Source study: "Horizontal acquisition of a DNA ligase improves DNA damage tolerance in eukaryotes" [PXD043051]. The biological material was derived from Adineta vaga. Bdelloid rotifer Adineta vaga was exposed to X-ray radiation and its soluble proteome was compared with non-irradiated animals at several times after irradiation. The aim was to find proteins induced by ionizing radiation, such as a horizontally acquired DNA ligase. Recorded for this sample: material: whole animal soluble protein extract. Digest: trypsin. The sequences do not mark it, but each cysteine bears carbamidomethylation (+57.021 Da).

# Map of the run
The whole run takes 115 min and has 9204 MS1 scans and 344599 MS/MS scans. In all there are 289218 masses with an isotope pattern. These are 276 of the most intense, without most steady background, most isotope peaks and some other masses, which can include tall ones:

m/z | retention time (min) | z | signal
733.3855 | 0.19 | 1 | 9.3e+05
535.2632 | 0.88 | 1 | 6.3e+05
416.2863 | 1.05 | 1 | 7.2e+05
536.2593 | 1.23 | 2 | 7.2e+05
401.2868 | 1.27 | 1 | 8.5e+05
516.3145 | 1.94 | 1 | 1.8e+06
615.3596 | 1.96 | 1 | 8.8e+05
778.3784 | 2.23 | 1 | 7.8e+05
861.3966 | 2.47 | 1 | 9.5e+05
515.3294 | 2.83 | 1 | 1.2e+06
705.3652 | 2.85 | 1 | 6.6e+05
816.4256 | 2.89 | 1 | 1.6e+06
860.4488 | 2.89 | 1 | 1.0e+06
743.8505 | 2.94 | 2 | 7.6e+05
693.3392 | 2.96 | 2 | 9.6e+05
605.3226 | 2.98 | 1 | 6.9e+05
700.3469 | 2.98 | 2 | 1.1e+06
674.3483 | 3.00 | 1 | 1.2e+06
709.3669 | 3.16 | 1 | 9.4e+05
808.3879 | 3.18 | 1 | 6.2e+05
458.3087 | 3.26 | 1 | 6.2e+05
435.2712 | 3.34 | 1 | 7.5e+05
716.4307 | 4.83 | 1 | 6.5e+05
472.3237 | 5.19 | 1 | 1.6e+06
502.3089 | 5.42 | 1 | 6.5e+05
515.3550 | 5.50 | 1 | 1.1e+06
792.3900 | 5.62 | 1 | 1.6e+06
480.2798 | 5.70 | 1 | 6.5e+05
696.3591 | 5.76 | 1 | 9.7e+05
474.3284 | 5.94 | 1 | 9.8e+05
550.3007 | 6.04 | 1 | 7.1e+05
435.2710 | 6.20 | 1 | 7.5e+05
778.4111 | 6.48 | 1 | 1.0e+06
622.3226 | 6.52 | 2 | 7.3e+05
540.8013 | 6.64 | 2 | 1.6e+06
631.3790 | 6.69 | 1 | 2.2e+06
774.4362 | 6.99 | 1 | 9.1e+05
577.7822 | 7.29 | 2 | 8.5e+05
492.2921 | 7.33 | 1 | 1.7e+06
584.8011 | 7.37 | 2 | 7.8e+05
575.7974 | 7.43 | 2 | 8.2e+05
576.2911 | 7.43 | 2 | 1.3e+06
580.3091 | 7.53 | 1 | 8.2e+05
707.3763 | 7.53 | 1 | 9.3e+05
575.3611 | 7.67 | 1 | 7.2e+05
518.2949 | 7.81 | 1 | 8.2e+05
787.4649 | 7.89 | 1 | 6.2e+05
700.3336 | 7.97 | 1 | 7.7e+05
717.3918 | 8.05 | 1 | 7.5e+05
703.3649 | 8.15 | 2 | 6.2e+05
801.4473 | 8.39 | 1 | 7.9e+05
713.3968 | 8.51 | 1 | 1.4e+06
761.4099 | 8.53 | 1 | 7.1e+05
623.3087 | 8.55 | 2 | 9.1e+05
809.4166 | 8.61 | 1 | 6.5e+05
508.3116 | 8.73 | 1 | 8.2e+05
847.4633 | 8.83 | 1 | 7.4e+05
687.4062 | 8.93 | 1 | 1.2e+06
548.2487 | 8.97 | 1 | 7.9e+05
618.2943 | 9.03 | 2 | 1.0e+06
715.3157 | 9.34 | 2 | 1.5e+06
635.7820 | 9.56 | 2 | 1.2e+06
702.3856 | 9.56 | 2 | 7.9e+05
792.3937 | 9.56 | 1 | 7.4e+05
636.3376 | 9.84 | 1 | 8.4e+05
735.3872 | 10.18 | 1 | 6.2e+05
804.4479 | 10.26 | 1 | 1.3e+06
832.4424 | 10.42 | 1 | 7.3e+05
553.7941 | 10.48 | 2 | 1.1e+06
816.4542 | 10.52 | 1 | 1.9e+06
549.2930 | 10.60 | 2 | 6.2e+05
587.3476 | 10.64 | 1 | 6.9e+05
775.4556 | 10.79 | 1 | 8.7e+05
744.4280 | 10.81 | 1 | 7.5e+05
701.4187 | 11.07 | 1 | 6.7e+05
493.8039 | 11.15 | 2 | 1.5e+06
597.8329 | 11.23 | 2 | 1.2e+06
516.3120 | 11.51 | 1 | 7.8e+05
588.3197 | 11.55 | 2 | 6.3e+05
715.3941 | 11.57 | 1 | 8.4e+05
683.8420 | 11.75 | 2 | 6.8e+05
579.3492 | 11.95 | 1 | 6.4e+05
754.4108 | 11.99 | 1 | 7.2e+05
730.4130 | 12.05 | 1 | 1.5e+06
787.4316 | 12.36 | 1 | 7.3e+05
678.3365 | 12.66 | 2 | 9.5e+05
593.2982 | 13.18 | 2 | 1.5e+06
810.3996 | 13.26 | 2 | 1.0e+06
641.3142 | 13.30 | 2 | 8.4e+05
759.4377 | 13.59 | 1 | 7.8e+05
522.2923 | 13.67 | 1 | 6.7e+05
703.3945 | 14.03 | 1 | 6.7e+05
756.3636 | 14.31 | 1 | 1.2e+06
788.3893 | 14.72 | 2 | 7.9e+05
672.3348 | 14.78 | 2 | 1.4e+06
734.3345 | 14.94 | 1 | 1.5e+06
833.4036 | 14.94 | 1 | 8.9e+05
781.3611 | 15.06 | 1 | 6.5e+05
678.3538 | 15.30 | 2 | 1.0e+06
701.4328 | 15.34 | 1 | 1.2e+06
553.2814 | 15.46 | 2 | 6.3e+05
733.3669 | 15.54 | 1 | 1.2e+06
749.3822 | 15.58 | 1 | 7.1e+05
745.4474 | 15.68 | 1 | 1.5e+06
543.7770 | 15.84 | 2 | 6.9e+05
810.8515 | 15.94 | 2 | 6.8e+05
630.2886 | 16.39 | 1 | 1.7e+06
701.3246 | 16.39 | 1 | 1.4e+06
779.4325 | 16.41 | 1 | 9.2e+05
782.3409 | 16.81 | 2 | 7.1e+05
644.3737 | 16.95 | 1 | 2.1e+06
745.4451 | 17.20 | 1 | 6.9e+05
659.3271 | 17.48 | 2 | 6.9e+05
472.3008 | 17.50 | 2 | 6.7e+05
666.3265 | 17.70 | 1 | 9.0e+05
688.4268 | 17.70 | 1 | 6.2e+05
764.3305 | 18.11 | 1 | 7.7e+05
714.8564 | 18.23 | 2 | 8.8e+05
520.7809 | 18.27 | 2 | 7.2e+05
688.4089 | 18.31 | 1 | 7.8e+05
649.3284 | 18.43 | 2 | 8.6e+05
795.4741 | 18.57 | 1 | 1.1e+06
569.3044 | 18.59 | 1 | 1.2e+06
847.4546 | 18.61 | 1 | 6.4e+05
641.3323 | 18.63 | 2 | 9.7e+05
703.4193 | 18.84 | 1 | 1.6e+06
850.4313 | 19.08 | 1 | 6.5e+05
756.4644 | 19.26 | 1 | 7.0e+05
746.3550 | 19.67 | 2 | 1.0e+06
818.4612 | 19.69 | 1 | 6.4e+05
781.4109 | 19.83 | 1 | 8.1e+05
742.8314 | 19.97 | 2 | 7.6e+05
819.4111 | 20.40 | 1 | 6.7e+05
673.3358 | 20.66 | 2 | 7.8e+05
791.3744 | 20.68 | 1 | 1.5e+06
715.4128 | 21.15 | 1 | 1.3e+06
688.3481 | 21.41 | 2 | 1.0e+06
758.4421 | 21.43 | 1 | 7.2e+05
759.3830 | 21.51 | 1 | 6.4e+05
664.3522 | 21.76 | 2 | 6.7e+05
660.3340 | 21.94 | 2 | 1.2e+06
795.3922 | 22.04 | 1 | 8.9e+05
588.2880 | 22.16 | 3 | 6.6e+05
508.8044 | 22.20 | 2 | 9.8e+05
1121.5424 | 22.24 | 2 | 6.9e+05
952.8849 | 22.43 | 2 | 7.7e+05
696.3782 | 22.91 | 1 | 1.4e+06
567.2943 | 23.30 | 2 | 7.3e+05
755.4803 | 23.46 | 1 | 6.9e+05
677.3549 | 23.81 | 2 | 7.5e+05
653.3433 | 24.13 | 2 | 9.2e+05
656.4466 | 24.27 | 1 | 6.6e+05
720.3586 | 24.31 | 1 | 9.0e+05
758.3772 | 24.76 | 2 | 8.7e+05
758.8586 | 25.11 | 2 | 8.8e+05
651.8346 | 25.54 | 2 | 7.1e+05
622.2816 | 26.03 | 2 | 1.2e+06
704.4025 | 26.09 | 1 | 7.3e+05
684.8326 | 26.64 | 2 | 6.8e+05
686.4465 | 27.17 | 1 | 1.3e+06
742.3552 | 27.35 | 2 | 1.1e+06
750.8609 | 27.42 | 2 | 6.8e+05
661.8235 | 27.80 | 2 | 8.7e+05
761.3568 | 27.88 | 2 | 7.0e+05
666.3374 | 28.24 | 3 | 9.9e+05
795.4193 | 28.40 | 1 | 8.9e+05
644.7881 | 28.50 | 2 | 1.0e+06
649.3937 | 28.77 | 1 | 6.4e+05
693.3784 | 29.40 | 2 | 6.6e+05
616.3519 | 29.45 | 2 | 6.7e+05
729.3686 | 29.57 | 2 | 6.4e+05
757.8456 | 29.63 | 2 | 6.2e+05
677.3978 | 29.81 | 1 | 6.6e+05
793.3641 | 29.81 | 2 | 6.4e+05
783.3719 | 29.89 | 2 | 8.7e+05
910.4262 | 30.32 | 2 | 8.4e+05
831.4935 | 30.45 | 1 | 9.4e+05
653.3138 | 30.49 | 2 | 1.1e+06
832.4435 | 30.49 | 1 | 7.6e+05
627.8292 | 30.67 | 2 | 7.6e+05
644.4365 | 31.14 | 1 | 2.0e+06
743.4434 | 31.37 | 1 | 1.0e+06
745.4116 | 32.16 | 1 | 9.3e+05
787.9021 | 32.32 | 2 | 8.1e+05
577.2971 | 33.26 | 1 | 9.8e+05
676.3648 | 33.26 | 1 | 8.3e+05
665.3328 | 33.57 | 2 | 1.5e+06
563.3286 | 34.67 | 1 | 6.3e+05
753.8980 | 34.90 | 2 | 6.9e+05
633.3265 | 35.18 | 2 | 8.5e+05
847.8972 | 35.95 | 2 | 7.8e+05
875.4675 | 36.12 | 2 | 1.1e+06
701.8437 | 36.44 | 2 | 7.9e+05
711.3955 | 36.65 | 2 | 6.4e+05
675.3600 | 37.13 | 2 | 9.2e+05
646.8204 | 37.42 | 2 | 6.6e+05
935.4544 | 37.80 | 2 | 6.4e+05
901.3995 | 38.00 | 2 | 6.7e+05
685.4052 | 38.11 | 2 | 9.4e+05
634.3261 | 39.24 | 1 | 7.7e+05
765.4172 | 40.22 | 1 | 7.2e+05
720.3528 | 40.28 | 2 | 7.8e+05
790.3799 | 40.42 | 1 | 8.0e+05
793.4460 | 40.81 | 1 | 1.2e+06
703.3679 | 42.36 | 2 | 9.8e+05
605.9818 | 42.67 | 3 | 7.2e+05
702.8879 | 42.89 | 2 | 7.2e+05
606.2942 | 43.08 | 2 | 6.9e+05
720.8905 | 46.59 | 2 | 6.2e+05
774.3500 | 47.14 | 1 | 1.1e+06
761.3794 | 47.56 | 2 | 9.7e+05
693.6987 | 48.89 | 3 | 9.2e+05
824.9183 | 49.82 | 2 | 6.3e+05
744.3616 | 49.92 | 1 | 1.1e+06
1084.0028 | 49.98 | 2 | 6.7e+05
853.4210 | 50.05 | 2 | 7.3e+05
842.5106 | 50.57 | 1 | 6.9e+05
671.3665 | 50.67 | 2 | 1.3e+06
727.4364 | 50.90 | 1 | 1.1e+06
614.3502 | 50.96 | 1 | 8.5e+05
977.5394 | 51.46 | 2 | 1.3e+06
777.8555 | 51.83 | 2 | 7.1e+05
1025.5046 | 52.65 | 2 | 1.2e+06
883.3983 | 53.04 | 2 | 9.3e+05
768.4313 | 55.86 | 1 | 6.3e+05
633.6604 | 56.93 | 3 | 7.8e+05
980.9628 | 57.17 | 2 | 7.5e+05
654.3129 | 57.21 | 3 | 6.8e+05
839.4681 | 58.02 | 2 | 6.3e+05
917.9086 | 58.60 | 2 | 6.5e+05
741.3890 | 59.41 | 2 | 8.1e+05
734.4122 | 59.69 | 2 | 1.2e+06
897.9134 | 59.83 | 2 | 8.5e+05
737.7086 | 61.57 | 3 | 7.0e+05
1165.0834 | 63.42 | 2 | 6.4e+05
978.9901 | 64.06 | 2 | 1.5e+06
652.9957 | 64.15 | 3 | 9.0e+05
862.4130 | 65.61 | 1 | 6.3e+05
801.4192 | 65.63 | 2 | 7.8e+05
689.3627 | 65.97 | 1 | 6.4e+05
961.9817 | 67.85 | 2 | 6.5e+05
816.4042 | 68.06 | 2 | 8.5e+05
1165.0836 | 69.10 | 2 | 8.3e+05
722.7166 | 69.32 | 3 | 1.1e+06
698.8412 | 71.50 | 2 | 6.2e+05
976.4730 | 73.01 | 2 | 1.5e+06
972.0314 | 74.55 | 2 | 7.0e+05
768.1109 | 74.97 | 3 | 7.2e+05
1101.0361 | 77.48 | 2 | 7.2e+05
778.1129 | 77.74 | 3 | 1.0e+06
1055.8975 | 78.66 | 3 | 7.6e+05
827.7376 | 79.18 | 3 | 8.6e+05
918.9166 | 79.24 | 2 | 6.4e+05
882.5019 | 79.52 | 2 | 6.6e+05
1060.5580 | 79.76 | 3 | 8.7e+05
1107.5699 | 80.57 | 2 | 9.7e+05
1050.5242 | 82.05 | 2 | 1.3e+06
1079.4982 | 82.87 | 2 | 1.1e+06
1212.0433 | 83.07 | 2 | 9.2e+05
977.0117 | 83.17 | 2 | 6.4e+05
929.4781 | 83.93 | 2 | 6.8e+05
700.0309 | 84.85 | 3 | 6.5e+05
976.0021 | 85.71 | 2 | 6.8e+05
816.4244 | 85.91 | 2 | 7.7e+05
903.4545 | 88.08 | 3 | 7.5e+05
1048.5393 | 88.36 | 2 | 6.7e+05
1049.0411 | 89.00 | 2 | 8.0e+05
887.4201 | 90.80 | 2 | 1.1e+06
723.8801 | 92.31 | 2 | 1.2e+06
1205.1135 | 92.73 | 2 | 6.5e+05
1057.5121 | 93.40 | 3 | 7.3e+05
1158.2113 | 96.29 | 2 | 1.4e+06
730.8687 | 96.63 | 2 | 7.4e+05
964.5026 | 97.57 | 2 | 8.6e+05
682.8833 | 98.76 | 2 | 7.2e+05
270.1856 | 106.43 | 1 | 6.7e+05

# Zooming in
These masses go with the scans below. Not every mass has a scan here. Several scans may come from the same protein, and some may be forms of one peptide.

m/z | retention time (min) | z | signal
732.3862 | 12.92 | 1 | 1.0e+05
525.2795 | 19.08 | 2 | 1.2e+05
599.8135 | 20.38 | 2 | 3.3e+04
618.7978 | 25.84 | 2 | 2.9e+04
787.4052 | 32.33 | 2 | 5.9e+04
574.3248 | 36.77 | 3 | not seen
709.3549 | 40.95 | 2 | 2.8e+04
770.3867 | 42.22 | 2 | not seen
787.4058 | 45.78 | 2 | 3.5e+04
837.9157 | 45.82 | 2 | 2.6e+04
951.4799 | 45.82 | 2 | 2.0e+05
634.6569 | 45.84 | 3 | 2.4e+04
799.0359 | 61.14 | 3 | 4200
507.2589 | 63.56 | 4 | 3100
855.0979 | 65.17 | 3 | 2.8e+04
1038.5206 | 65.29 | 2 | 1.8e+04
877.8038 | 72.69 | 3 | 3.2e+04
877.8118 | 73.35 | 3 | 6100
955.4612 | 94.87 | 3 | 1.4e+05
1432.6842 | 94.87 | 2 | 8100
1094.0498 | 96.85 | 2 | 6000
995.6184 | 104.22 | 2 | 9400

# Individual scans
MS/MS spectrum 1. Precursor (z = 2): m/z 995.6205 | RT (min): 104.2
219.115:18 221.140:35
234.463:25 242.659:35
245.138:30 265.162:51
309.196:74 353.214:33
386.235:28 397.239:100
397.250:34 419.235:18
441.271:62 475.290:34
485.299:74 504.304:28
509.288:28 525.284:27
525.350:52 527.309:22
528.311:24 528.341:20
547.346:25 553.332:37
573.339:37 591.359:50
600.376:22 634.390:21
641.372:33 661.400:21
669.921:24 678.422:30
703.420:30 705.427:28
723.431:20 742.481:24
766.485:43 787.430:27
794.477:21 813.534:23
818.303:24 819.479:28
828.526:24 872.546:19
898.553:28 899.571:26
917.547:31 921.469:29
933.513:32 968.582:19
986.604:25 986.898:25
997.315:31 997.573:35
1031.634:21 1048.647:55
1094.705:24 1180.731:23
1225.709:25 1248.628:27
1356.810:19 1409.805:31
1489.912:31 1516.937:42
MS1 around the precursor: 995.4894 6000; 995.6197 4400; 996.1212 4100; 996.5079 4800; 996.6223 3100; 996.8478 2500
Ions assigned: -
Top hit: unassigned

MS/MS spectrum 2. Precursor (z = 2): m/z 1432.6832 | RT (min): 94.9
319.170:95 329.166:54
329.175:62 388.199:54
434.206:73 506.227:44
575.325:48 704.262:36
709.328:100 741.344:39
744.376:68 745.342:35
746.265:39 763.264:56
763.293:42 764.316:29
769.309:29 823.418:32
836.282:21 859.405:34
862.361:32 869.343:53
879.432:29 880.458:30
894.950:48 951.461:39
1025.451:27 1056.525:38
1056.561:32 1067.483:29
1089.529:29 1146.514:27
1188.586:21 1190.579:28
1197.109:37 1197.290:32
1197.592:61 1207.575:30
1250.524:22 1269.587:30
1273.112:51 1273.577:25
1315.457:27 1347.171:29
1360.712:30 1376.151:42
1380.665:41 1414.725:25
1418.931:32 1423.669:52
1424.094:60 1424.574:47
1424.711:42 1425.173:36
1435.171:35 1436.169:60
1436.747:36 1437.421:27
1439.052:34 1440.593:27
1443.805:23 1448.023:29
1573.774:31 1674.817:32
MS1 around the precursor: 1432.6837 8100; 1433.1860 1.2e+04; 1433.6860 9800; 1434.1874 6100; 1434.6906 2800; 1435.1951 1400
Ions assigned:
y3 +GSR 319.170
y4 +D 434.206
y7 +FGA 709.328
y9 +GI 879.432
y12 +THA 1188.586
y16 1573.774
y17 +T 1674.817
y19^2 +NL 951.461
y23^2 1197.109
y26^2 +GWD 1376.151
b6 763.293
b7 +V 862.361
b24^2 1273.577
b6-NH3 746.265
b23-NH3^2 1207.575
a3 329.166
precursor-H2O^2 1423.669
internal DQYV 506.227
Top hit: (ac)-AGWDQYVTNLTSQGITHAGIFGADGSR (confidence 0.90)

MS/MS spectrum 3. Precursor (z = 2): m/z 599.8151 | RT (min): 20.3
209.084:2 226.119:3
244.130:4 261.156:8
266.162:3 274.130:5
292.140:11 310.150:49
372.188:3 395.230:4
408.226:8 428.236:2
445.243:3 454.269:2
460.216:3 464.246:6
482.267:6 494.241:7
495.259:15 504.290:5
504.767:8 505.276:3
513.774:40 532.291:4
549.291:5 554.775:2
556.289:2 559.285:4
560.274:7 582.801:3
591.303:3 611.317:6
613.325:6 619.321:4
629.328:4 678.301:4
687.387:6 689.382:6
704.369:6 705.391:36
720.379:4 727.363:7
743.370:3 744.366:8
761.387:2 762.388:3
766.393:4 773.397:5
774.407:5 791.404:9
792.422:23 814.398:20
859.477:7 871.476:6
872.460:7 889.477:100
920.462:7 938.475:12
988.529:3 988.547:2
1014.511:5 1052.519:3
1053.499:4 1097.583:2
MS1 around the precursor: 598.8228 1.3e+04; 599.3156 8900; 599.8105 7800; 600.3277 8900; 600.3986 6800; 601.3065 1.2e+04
Ions assigned:
y2 +NK 261.156
y3 +F 408.226
y4 +S 495.259
y6 +PL 705.391
y7 +S 792.422
y8 +P 889.477
y8^2 445.243
y9^2 +H 513.774
y10 +A 1097.583
y10^2 549.291
b3 +TAH 310.150
b5 +PS 494.241
b7 +PL 704.369
b8 +S 791.404
b9 +F 938.475
b10 +N 1052.519
y2-NH3 244.130
y6-H2O 687.387
y7-H2O 774.407
y8-H2O 871.476
y8-NH3 872.460
y9-H2O^2 504.767
b3-H2O 292.140
b8-H2O 773.397
b9-H2O 920.462
precursor-NH3^2 591.303
internal PSPL 395.230
internal PLSFN 559.285
internal PSPLSF 629.328
Top hit: TAHPSPLSFNK (confidence 0.99)

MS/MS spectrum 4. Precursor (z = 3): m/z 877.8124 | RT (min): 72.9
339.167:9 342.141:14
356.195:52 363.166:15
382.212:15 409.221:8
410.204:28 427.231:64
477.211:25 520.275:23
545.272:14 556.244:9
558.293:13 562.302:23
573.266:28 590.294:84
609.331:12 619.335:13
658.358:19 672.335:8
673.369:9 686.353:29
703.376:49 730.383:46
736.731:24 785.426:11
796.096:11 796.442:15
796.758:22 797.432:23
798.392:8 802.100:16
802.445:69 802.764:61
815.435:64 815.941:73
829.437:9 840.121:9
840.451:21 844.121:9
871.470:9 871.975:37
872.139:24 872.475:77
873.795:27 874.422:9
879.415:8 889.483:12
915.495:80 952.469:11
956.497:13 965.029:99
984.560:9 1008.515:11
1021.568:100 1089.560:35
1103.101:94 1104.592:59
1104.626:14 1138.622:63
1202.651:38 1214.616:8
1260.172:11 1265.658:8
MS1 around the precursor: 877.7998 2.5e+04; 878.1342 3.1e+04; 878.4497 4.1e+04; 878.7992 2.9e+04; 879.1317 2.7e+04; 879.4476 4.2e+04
Ions assigned:
y18^2 965.029
y19^2 +I 1021.568
y20^2 +Y 1103.101
y21^2 +A 1138.622
y22^2 +Q 1202.651
y22^3 802.100
y23^3 +N 840.121
b3 +LNQ 356.195
b4 +A 427.231
b5 +Y 590.294
b6 +I 703.376
b3-NH3 339.167
b4-H2O 409.221
b4-NH3 410.204
b5-NH3 573.266
b6-NH3 686.353
b17-H2O^2 956.497
a5 562.302
precursor-NH3^3 872.139
internal QAY 363.166
internal NQAY 477.211
y23^3 13C 840.451
Top hit: LNQAYIISIGINQKPEM(ox)LVGATNK (confidence 0.60)

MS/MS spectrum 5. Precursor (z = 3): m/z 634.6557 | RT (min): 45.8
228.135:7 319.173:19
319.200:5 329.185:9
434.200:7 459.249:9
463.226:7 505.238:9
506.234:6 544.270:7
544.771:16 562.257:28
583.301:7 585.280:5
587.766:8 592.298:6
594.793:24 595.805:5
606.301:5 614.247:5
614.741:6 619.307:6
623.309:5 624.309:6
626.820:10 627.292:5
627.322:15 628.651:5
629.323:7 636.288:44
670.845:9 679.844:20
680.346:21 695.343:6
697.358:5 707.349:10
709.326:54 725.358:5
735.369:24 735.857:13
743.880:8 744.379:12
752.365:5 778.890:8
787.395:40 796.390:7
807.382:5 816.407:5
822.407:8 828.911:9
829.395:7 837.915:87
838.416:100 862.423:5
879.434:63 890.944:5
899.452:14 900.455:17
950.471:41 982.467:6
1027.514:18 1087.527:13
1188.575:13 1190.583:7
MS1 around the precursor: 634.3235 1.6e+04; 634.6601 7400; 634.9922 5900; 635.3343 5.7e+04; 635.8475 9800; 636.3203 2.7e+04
Relative to scan 2, this peptide measures about 962.41 Da lighter. The peaks in common include that scan's y3, y4, y7, y9 and y12.
Ions assigned:
y3 +GSR 319.173
y4 +D 434.200
y5 +A 505.238
y6 +G 562.257
y7 +F 709.326
y8 +I 822.407
y9 +G 879.434
y10 +A 950.471
y11 +H 1087.527
y12 +T 1188.575
y12^2 594.793
y14^2 +GI 679.844
y15^2 +Q 743.880
y16^2 +S 787.395
y17^2 +T 837.915
b2 +NL 228.135
b3 +T 329.185
b5 +SQ 544.270
b13^2 670.845
y15-NH3^2 735.369
y17-H2O^2 828.911
y17-NH3^2 829.395
b7-NH3 697.358
precursor-H2O^3 628.651
y14^2 13C 680.346
y15^2 13C 744.379
y17^2 13C 838.416
Top hit: NLTSQGITHAGIFGADGSR (confidence 0.99)

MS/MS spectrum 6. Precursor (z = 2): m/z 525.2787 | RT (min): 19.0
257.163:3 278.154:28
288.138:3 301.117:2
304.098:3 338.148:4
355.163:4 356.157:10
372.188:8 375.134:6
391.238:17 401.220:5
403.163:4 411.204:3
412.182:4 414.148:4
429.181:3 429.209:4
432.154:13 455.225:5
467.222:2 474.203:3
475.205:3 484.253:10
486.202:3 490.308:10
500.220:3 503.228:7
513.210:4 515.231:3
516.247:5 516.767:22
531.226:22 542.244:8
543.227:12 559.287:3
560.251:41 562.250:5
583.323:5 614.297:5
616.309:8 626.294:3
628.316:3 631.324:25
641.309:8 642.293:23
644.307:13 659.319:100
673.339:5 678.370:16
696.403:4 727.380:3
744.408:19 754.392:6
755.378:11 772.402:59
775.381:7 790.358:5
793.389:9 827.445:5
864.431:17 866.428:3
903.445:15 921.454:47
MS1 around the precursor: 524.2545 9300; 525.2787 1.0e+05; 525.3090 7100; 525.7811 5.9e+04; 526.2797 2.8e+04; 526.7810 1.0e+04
Ions assigned:
y2 +MK 278.154
y3 +I 391.238
y4 +V 490.308
y6 +GM 678.370
y7 +D 793.389
y8 +A 864.431
y9 +G 921.454
b3 +KGA 257.163
b4 +D 372.188
b5 +G 429.209
b6 +M 560.251
b7 +V 659.319
b8 +I 772.402
b9 +M 903.445
y7-H2O 775.381
b4-NH3 355.163
b5-NH3 412.182
b6-H2O 542.244
b6-NH3 543.227
b7-H2O 641.309
b7-NH3 642.293
b8-H2O 754.392
b8-NH3 755.378
a7 631.324
a8 744.408
precursor-NH3^2 516.767
internal GMV 288.138
internal GADG 301.117
internal DGM 304.098
internal ADGM 375.134
internal GMVI 401.220
internal DGMV 403.163
Top hit: KGADGMVIMK (confidence 0.99)

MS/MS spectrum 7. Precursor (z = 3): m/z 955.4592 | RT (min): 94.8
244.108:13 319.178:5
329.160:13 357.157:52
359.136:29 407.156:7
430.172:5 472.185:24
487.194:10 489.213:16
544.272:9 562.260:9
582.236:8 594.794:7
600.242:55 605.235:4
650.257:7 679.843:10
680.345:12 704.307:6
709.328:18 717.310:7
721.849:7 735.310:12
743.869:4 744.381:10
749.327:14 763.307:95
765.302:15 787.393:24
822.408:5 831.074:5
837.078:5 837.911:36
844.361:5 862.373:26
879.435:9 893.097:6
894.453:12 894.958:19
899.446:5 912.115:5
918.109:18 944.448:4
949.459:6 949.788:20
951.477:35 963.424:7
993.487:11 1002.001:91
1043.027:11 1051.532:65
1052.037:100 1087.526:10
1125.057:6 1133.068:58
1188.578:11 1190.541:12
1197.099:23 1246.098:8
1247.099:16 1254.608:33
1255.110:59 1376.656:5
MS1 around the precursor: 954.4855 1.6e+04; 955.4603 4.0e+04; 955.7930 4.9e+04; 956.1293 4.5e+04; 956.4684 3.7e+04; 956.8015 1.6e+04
Same neutral mass as scan 2, at another charge and at about the same time. Recurring here: that scan's b6, b7, y3, y7, y9, y12, y19^2 and y23^2.
Ions assigned:
y3 +GSR 319.178
y6 +GAD 562.260
y7 +F 709.328
y8 +I 822.408
y9 +G 879.435
y11 +HA 1087.526
y11^2 544.272
y12 +T 1188.578
y12^2 594.794
y14^2 +GI 679.843
y15^2 +Q 743.869
y16^2 +S 787.393
y17^2 +T 837.911
y18^2 +L 894.453
y19^2 +N 951.477
y20^2 +T 1002.001
y21^2 +V 1051.532
y22^2 +Y 1133.068
y23^2 +Q 1197.099
y24^2 +D 1254.608
b3 +(ac)-AGW 357.157
b4 +D 472.185
b5 +Q 600.242
b6 +Y 763.307
b7 +V 862.373
b8 +T 963.424
b10 +NL 1190.541
b18^2 993.487
y21-NH3^2 1043.027
y24-NH3^2 1246.098
b5-H2O 582.236
b7-H2O 844.361
a3 329.160
a6 735.310
precursor-H2O^3 949.459
precursor-NH3^3 949.788
internal GW 244.108
internal GWD 359.136
internal DQY 407.156
internal WDQ 430.172
internal GWDQ 487.194
y14^2 13C 680.345
y18^2 13C 894.958
y21^2 13C 1052.037
y24^2 13C 1255.110
Top hit: (ac)-AGWDQYVTNLTSQGITHAGIFGADGSR (confidence 0.99)

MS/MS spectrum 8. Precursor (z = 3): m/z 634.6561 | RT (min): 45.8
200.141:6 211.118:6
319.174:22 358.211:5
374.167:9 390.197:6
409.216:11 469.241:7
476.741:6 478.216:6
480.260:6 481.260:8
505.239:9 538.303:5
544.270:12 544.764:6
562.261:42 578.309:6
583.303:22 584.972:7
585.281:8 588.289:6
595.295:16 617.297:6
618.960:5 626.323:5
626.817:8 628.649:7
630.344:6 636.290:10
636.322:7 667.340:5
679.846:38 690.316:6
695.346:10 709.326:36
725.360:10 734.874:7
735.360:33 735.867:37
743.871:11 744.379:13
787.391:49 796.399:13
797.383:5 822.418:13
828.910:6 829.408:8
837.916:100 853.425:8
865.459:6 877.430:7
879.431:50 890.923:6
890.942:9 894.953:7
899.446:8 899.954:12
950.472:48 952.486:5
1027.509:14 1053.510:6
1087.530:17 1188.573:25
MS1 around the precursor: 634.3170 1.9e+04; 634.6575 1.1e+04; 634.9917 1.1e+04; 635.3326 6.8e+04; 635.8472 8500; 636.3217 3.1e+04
The same precursor as scan 5 and at about the same time. Recurring here: scan 5's y9, y10, y11, y12, y14^2, y15^2, y16^2 and y17^2.
Ions assigned:
y3 +GSR 319.174
y5 +AD 505.239
y6 +G 562.261
y7 +F 709.326
y8 +I 822.418
y9 +G 879.431
y10 +A 950.472
y11 +H 1087.530
y12 +T 1188.573
y14^2 +GI 679.846
y15^2 +Q 743.871
y16^2 +S 787.391
y17^2 +T 837.916
b5 544.270
b9 952.486
b9^2 476.741
b15^2 734.874
y15-NH3^2 735.360
y17-H2O^2 828.910
y17-NH3^2 829.408
a2 200.141
precursor-H2O^3 628.649
internal TSQG 374.167
y15-NH3^2 13C 735.867
y15^2 13C 744.379
Top hit: NLTSQGITHAGIFGADGSR (confidence 0.99)

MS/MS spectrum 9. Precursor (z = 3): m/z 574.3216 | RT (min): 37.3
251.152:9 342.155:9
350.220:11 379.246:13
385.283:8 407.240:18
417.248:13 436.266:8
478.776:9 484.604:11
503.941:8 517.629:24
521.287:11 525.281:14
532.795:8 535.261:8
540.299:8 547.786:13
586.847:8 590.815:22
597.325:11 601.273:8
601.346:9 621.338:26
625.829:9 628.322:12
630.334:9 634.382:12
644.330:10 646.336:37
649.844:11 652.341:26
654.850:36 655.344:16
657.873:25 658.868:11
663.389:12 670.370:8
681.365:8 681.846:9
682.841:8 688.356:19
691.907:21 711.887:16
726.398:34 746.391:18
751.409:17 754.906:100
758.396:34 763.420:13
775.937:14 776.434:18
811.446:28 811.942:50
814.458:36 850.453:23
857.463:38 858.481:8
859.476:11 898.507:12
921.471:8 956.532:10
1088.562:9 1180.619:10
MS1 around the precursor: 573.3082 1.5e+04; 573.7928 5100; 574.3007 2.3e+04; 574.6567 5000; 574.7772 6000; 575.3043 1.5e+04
Ions assigned:
y4 417.248
y6 +GF 621.338
y7 +H 758.396
y8 +V 857.463
y9 +V 956.532
y9^2 478.776
y11 +SH 1180.619
y11^2 590.815
y12^2 +Q 654.850
y14^2 +SI 754.906
y15^2 +L 811.446
y12-NH3^2 646.336
y14-NH3^2 746.391
internal HGF 342.155
y15^2 13C 811.942
Top hit: VLSIQSHVVHGFVGNK (confidence 0.99)

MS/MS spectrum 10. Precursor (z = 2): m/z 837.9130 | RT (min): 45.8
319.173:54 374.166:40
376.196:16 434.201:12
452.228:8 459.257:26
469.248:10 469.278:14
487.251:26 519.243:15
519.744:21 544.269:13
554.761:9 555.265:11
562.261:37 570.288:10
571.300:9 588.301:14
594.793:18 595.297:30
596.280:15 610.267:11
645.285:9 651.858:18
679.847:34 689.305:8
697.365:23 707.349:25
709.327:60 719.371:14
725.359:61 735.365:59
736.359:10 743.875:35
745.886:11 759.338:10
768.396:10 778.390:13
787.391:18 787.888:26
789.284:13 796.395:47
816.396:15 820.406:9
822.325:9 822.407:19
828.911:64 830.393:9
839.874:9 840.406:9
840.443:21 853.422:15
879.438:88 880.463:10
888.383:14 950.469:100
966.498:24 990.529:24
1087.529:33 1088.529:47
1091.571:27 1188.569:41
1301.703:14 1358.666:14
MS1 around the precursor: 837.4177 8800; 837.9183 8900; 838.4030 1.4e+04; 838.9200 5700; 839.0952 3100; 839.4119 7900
Compared with scan 5, this peptide measures about 227.13 Da lighter. The two peak together, so the shorter may have broken off the longer in the ion source. Shared peaks include scan 5's y9, y10, y11, y12, y12^2, y14^2, y15^2 and y16^2.
Ions assigned:
y3 +GSR 319.173
y4 +D 434.201
y6 +GA 562.261
y7 +F 709.327
y8 +I 822.407
y9 +G 879.438
y10 +A 950.469
y11 +H 1087.529
y11^2 544.269
y12 +T 1188.569
y12^2 594.793
y14 +GI 1358.666
y14^2 679.847
y15^2 +Q 743.875
y16^2 +S 787.391
b4 374.166
b5 +I 487.251
b6 +T 588.301
b7 +H 725.359
b8 +A 796.395
b9 +G 853.422
b10 +I 966.498
b15^2 707.349
y15-NH3^2 735.365
b5-H2O 469.248
b6-H2O 570.288
b8-H2O 778.390
a5 459.257
a7 697.365
a8 768.396
precursor-H2O^2 828.911
y16^2 13C 787.888
Top hit: TSQGITHAGIFGADGSR (confidence 0.99)

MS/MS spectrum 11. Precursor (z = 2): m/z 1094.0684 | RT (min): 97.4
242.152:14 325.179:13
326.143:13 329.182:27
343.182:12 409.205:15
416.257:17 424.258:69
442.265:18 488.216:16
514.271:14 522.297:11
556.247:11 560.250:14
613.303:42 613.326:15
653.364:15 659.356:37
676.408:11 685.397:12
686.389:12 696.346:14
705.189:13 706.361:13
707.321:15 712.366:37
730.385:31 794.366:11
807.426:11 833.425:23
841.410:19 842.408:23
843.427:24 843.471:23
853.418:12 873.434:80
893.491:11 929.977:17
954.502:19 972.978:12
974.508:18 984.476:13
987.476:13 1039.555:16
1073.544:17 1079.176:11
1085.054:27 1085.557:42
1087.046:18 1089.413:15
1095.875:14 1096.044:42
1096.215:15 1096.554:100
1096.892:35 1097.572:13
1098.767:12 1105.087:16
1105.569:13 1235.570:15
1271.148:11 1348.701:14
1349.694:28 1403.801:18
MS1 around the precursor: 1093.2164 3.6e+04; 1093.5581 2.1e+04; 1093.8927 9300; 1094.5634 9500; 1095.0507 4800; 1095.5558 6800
Ions assigned: -
Top hit: no peptide assigned

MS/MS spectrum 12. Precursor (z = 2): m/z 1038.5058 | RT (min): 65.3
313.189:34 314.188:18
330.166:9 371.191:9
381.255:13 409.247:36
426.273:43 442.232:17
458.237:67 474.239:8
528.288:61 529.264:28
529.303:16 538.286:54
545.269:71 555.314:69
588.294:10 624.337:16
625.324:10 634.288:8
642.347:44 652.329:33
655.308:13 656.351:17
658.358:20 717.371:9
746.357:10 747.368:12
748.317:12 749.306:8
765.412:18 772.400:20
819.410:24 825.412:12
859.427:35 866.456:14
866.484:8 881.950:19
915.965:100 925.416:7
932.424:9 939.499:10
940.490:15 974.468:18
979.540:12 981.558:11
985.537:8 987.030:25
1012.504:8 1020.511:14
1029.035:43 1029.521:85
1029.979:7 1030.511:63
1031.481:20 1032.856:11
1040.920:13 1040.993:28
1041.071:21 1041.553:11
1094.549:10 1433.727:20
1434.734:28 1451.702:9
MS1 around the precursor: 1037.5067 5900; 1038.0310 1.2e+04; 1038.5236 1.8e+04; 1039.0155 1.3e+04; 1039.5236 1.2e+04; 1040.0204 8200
Ions assigned:
y4 458.237
y5 +S 545.269
y6 +I 658.358
y7 +N 772.400
y17^2 925.416
b7 746.357
b9 +ID 974.468
b10 +G 1031.481
precursor-NH3^2 1029.979
Top hit: IIESSTDIDGWSNISPADR (confidence 0.99)

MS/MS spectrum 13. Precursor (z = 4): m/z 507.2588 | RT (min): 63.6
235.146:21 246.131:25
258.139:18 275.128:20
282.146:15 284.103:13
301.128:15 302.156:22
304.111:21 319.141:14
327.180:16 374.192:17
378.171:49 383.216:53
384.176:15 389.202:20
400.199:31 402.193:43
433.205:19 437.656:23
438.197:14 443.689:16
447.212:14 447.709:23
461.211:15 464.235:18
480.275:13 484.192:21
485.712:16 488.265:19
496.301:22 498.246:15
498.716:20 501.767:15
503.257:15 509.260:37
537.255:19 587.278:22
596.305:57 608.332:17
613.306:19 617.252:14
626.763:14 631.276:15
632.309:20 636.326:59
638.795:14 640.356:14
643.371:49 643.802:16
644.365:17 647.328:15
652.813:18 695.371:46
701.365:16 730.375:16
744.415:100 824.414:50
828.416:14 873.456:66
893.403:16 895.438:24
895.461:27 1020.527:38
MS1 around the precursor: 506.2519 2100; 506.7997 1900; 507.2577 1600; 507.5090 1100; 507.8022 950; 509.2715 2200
Ions assigned:
y3 +HAR 383.216
y4 +L 496.301
y5 +F 643.371
y6 +T 744.415
y7 +E 873.456
y8 +F 1020.527
y10^2 +CI 647.328
y11^3 +P 464.235
b3 +VYH 400.199
b4 +H 537.255
b5 +V 636.326
b7 +PC 893.403
b7^2 447.212
y8-H2O^2 501.767
b7-H2O^2 438.197
a2 235.146
a4 509.260
a5 608.332
internal HHV 374.192
Top hit: VYHHVPCIFETFLHAR (confidence 0.99)

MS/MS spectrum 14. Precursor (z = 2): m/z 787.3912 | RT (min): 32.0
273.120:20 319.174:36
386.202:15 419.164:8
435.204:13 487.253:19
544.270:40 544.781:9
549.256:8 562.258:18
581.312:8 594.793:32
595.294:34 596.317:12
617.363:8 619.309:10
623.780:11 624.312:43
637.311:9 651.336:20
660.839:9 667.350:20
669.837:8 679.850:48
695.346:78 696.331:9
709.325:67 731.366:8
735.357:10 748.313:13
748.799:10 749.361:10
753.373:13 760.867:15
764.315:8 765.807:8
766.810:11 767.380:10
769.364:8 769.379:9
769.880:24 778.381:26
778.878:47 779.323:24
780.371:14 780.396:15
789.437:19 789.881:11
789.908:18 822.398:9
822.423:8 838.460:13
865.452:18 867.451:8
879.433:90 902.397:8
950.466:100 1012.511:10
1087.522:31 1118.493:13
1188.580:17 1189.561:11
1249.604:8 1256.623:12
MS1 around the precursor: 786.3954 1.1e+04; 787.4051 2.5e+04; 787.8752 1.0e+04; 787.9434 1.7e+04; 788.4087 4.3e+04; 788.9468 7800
Against scan 10, the neutral mass is about 101.04 Da lighter. Recurring here: scan 10's y8, y9, y10, y11, y11^2, y12, y12^2 and y14^2. Moved by the same mass: that scan's b4 to 273.120 (b3 here), b5 to 386.202 (b4 here), b6 to 487.253 (b5 here), b7 to 624.312 (b6 here), b8 to 695.346 (b7 here).
Ions assigned:
y3 +GSR 319.174
y6 +GAD 562.258
y7 +F 709.325
y8 +I 822.398
y9 +G 879.433
y10 +A 950.466
y11 +H 1087.522
y11^2 544.270
y12 +T 1188.580
y12^2 594.793
y13^2 +I 651.336
y14^2 +G 679.850
b3 +SQG 273.120
b4 +I 386.202
b5 +T 487.253
b6 +H 624.312
b7 +A 695.346
b9 +GI 865.452
b10 +F 1012.511
b8-NH3 735.357
b13-H2O^2 619.309
a6 596.317
a7 667.350
precursor-H2O^2 778.381
precursor-NH3^2 778.878
y12^2 13C 595.294
Top hit: SQGITHAGIFGADGSR (confidence 0.99)

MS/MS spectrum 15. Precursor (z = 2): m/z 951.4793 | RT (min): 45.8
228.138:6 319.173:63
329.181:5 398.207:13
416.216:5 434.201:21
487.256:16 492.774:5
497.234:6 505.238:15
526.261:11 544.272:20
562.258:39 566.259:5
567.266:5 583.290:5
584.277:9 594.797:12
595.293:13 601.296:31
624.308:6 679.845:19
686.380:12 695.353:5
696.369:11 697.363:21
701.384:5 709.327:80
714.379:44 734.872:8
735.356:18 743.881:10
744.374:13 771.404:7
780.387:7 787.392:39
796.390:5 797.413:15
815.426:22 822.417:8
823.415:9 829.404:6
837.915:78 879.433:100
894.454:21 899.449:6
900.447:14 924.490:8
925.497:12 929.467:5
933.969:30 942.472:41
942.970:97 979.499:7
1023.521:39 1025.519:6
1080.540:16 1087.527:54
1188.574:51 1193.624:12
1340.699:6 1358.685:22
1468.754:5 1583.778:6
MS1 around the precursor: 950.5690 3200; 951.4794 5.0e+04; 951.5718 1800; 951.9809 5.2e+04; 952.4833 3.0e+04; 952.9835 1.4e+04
The same neutral mass as scan 5, at another charge and at about the same time. Shared peaks include scan 5's y9, y11, y12, y12^2, y14^2, y15^2, y16^2 and y17^2.
Ions assigned:
y3 +GSR 319.173
y4 +D 434.201
y5 +A 505.238
y6 +G 562.258
y7 +F 709.327
y8 +I 822.417
y9 +G 879.433
y11 +HA 1087.527
y12 +T 1188.574
y12^2 594.797
y14 +GI 1358.685
y14^2 679.845
y15^2 +Q 743.881
y16^2 +S 787.392
y17^2 +T 837.915
y18^2 +L 894.454
b2 +NL 228.138
b3 +T 329.181
b4 +S 416.216
b5 +Q 544.272
b6 +G 601.296
b7 +I 714.379
b8 +T 815.426
b10 +HA 1023.521
b11 +G 1080.540
b12 +I 1193.624
b13 +F 1340.699
b15 +GA 1468.754
b15^2 734.872
b16 +D 1583.778
y15-NH3^2 735.356
y17-NH3^2 829.404
b4-H2O 398.207
b5-H2O 526.261
b6-H2O 583.290
b6-NH3 584.277
b7-H2O 696.369
b8-H2O 797.413
a7 686.380
precursor-H2O^2 942.472
precursor-NH3^2 942.970
y12^2 13C 595.293
y8 13C 823.415
Top hit: NLTSQGITHAGIFGADGSR (confidence 0.99)

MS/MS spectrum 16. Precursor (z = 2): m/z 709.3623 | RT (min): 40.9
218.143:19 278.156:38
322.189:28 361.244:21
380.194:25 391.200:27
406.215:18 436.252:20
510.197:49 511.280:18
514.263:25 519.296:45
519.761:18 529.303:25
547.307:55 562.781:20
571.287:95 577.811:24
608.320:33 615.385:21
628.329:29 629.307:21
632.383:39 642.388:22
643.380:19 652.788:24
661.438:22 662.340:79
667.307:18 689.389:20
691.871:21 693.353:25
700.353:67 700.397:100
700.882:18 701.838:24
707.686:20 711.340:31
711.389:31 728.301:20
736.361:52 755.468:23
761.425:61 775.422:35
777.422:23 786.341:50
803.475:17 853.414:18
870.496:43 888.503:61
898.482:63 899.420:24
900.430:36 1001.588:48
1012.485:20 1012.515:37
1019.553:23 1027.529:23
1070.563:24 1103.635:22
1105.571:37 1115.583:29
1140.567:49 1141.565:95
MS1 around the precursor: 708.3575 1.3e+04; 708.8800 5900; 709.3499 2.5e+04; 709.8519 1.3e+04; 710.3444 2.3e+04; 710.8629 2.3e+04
Ions assigned:
y2 +MK 278.156
y3 +Q 406.215
y4 +L 519.296
y5 +L 632.383
y6 +E 761.425
y7 +H 898.482
y8 +E 1027.529
y8^2 514.263
y9 +N 1141.565
y9^2 571.287
b3 +YIN 391.200
b6 +EHE 786.341
b7 +L 899.420
b8 +L 1012.515
b9 +Q 1140.567
y9-NH3^2 562.781
precursor-H2O^2 700.353
internal HEL 380.194
internal NEHE 510.197
Top hit: YINEHELLQMK (confidence 0.99)

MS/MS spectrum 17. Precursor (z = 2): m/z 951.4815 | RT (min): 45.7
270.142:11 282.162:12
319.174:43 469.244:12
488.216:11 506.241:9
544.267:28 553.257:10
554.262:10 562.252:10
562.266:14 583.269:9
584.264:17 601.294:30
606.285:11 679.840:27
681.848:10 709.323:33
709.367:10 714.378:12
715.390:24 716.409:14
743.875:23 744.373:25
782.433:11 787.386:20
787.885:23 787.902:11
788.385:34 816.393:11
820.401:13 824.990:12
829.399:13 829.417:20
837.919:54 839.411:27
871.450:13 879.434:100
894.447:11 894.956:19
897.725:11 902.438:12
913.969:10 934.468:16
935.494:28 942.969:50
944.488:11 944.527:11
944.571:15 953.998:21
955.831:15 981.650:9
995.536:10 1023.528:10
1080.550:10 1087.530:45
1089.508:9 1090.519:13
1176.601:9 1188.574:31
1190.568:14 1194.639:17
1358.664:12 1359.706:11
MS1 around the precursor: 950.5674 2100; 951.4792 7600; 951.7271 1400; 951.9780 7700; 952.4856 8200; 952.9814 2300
Same neutral mass as scan 8, at another charge and at about the same time. The peaks in common include scan 8's y7, y9, y11, y12, y14^2, y15^2, y16^2 and y17^2.
Ions assigned:
y3 +GSR 319.174
y6 +GAD 562.252
y7 +F 709.323
y9 +GI 879.434
y11 +HA 1087.530
y12 +T 1188.574
y14 +GI 1358.664
y14^2 679.840
y15^2 +Q 743.875
y16^2 +S 787.386
y17^2 +T 837.919
y18^2 +L 894.447
b5 544.267
b6 +G 601.294
b7 +I 714.378
b10 +THA 1023.528
b11 +G 1080.550
y5-NH3 488.216
y17-NH3^2 829.399
b6-NH3 584.264
b9-H2O 934.468
b12-NH3 1176.601
precursor-NH3^2 942.969
y15^2 13C 744.373
y16^2 13C 787.885
y16^2 13C2 788.385
y18^2 13C 894.956
Top hit: NLTSQGITHAGIFGADGSR (confidence 0.99)

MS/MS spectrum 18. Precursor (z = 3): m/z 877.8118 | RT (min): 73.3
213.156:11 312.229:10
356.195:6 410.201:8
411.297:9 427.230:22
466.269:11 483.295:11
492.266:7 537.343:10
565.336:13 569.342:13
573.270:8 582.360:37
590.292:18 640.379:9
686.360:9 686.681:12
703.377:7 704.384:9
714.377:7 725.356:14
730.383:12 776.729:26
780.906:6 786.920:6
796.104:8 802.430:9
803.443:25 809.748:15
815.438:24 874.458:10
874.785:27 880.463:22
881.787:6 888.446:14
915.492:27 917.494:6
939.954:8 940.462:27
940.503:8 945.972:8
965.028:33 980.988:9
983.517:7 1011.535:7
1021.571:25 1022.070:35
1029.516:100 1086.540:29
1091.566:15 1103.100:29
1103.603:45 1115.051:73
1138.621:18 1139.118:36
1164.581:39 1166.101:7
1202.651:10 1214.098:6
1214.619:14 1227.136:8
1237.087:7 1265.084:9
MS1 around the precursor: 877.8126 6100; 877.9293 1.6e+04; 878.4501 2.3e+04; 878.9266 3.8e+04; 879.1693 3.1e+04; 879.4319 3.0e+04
Ions assigned:
y18^2 965.028
y19^2 +I 1021.571
y20^2 +Y 1103.100
y21^2 +A 1138.621
y22^2 +Q 1202.651
b3 +LNQ 356.195
b4 +A 427.230
b5 +Y 590.292
b6 +I 703.377
b4-NH3 410.201
b5-NH3 573.270
y19^2 13C 1022.070
y20^2 13C 1103.603
y21^2 13C 1139.118
Top hit: LNQAYIISIGINQKPEM(ox)LVGATNK (confidence 0.90)

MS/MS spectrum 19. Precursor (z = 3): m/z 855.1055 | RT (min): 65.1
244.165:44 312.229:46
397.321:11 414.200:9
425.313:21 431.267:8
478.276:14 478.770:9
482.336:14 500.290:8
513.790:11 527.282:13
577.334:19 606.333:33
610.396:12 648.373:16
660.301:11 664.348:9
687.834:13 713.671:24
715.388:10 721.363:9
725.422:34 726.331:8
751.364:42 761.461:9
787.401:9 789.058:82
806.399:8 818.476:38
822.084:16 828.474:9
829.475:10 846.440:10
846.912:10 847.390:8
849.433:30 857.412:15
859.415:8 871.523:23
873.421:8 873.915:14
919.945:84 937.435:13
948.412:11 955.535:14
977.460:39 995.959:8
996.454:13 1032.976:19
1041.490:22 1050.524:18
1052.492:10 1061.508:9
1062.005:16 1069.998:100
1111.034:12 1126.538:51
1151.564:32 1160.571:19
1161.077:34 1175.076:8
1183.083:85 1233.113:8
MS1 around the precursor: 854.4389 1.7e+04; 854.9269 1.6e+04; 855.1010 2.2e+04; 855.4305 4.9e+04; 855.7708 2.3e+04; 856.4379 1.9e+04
Ions assigned:
y2 +PK 244.165
y5 +FSV 577.334
y6 +A 648.373
y7 +L 761.461
y8 +G 818.476
y9 +H 955.535
y9^2 478.276
y10^2 +A 513.790
y12^2 +GQ 606.333
y14^2 +DD 721.363
y17^2 +PYH 919.945
y18^2 +D 977.460
y19^2 +Q 1041.490
y20^2 +G 1069.998
y21^2 +L 1126.538
y21^3 751.364
y22^2 +L 1183.083
y22^3 789.058
y23^3 +V 822.084
b3 +VVL 312.229
b4 +L 425.313
b5 +G 482.336
b6 +Q 610.396
b7 +D 725.422
b16^2 873.421
b21^2 1111.034
b22^2 +V 1160.571
y19-NH3^2 1032.976
b22-H2O^2 1151.564
precursor-NH3^3 849.433
internal LGQD 414.200
b16^2 13C 873.915
b22^2 13C 1161.077
Top hit: VVLLGQDPYHDDGQAHGLAFSVPK (confidence 0.99)

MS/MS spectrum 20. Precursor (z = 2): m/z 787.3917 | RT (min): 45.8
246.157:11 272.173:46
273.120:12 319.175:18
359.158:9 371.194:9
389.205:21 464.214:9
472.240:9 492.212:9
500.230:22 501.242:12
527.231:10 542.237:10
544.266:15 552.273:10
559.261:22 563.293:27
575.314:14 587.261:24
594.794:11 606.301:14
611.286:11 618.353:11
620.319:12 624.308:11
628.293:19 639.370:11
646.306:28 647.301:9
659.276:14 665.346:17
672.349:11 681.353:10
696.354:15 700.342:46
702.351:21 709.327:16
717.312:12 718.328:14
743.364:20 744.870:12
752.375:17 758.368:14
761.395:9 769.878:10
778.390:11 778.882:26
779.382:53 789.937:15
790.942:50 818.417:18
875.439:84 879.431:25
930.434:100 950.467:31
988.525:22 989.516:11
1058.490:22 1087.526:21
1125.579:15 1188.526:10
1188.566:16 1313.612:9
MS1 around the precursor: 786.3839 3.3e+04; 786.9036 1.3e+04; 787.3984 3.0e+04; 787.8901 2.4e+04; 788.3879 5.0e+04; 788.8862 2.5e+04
Same precursor as scan 14, but 14 min later. Shared peaks include that scan's y3, y7, y9, y10, y11, y11^2, y12 and y12^2.
Ions assigned:
y3 +GSR 319.175
y7 709.327
y9 +GI 879.431
y10 +A 950.467
y11 +H 1087.526
y11^2 544.266
y12 +T 1188.566
y12^2 594.794
b3 +SQG 273.120
b6 +ITH 624.308
b8 +AG 752.375
b15^2 700.342
b6-H2O 606.301
precursor-H2O^2 778.390
precursor-NH3^2 778.882
Top hit: SQGITHAGIFGADGSR (confidence 0.99)

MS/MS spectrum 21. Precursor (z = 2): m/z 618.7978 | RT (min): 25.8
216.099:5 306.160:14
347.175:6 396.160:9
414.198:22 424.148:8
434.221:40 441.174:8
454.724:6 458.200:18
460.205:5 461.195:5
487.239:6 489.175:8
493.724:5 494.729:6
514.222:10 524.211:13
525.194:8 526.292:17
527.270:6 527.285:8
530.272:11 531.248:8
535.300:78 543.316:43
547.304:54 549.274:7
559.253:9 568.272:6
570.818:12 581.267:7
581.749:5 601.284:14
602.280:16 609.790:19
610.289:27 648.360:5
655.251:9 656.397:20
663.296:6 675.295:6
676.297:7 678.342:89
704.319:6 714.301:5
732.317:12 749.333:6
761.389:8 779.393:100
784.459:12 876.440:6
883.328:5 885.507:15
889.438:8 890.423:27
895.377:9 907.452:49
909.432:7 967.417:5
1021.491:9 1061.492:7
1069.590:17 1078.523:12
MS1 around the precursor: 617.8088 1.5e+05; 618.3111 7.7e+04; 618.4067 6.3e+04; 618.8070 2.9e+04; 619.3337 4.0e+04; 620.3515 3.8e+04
Ions assigned:
y2 +MR 306.160
y3 +Q 434.221
y4 +L 547.304
y5 +M 678.342
y6 +T 779.393
y7 +Q 907.452
y8 +N 1021.491
y9 +G 1078.523
y10^2 +G 568.272
b3 +TGG 216.099
b5 +NQ 458.200
b6 +T 559.253
y4-NH3 530.272
y6-H2O 761.389
y7-H2O 889.438
y7-NH3 890.423
y9-NH3 1061.492
y9-NH3^2 531.248
b5-NH3 441.174
precursor-H2O^2 609.790
precursor-NH3^2 610.289
Top hit: TGGNQTMLQMR (confidence 0.99)

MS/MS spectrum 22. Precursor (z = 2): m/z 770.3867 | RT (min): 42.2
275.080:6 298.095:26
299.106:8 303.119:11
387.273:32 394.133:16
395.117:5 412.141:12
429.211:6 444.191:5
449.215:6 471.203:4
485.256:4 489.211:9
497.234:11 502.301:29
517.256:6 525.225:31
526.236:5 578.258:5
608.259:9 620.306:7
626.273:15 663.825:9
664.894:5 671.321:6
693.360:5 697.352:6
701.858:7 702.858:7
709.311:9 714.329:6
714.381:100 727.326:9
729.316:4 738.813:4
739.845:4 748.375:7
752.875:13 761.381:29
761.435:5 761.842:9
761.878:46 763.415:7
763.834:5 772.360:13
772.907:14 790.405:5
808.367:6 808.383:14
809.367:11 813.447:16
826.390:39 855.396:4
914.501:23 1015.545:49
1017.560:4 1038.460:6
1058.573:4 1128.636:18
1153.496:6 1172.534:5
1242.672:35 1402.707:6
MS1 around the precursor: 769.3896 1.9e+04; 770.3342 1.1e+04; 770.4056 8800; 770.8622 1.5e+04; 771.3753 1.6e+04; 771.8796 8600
Ions assigned:
y3 +VLR 387.273
y4 +D 502.301
y6 +PD 714.381
y7 +V 813.447
y8 +T 914.501
y9 +T 1015.545
y10 +L 1128.636
y11 +N 1242.672
y12 +C 1402.707
y12^2 701.858
b2 +HC 298.095
b3 +N 412.141
b4 +L 525.225
b5 +T 626.273
b6 +T 727.326
b7 +V 826.390
b9 +PD 1038.460
b10 +D 1153.496
y6-NH3 697.352
b3-H2O 394.133
b3-NH3 395.117
b5-H2O 608.259
b6-H2O 709.311
b7-H2O 808.383
b7-NH3 809.367
a4 497.234
precursor-H2O^2 761.381
precursor-NH3^2 761.878
internal CN 275.080
internal CNLT 489.211
Top hit: HCNLTTVPDDVLR (confidence 0.99)

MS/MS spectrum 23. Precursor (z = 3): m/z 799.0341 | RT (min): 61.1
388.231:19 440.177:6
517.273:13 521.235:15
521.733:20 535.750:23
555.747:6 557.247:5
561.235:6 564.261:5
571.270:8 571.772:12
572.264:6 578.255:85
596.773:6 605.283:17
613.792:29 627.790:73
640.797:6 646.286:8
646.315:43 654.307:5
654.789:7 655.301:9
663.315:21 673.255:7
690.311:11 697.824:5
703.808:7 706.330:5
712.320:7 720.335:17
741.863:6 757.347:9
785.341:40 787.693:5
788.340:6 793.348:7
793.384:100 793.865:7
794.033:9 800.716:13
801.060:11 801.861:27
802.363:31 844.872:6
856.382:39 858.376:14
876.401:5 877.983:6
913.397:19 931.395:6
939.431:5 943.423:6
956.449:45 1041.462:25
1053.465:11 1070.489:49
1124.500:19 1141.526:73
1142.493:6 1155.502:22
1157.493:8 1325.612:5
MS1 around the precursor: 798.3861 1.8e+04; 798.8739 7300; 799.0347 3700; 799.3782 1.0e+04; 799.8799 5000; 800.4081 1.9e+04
Ions assigned: -
Top hit: unidentified

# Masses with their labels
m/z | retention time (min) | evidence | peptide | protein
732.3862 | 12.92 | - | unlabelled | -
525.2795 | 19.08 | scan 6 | KGADGMVIMK | Profilin (A0A814HKE8)
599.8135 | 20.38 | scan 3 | TAHPSPLSFNK | Uracil-DNA glycosylase (A0A814GDP7)
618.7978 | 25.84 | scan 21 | TGGNQTMLQMR | Pyridoxal kinase (A0A816DE37)
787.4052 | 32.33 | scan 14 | SQGITHAGIFGADGSR | Profilin (A0A814HKE8)
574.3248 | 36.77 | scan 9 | VLSIQSHVVHGFVGNK | Pyridoxal kinase (A0A816DE37)
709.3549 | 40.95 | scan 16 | YINEHELLQMK | PDZ domain-containing protein (A0A813STU6)
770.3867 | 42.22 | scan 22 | HCNLTTVPDDVLR | PDZ domain-containing protein (A0A813STU6)
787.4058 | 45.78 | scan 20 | SQGITHAGIFGADGSR | Profilin (A0A814HKE8)
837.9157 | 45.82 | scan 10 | TSQGITHAGIFGADGSR | Profilin (A0A814HKE8)
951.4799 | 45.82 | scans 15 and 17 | NLTSQGITHAGIFGADGSR | Profilin (A0A814HKE8)
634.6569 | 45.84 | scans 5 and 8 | NLTSQGITHAGIFGADGSR | Profilin (A0A814HKE8)
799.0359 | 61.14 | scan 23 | unlabelled | -
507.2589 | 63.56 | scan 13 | VYHHVPCIFETFLHAR | DNA ligase 3 (A0A815S5Z1)
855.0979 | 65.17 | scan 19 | VVLLGQDPYHDDGQAHGLAFSVPK | Uracil-DNA glycosylase (A0A814GDP7)
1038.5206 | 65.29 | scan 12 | IIESSTDIDGWSNISPADR | DNA ligase 3 (A0A815S5Z1)
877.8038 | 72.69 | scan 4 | LNQAYIISIGINQKPEM(ox)LVGATNK (uncertain) | Profilin (A0A814HKE8), if the peptide is right
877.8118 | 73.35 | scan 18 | LNQAYIISIGINQKPEM(ox)LVGATNK | Profilin (A0A814HKE8)
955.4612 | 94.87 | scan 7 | (ac)-AGWDQYVTNLTSQGITHAGIFGADGSR | Profilin (A0A814HKE8)
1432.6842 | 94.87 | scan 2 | (ac)-AGWDQYVTNLTSQGITHAGIFGADGSR | Profilin (A0A814HKE8)
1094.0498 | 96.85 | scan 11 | unlabelled | -
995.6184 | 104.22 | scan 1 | unlabelled | -

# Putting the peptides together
- Scans 2, 5, 6, 7, 8, 10, 14, 15, 17, 18 and 20: 6 peptides of Profilin (EDS130_LOCUS15383, A0A814HKE8, Adineta ricciae). These scans cover residues 108-134 and 183-216 of its 226 residues. Scan 4 may belong here too.
- Scans 3 and 19: 2 peptides of Uracil-DNA glycosylase (EDS130_LOCUS14571, A0A814GDP7, Adineta ricciae). These scans cover residues 116-139 and 244-254 of its 280 residues.
- Scans 9 and 21: 2 peptides of Pyridoxal kinase (XAT740_LOCUS52070, A0A816DE37, Adineta ricciae). These scans cover residues 125-140 and 313-323 of its 430 residues.
- Scans 12 and 13: 2 peptides of DNA ligase 3 (QVE165_LOCUS42656, A0A815S5Z1, Adineta steineri). These scans cover residues 48-63 and 68-86 of its 948 residues.
- Scans 16 and 22: 2 peptides of PDZ domain-containing protein (JYZ213_LOCUS5324, A0A813STU6, Adineta steineri). These scans cover residues 21-33 and 1725-1735 of its 1948 residues.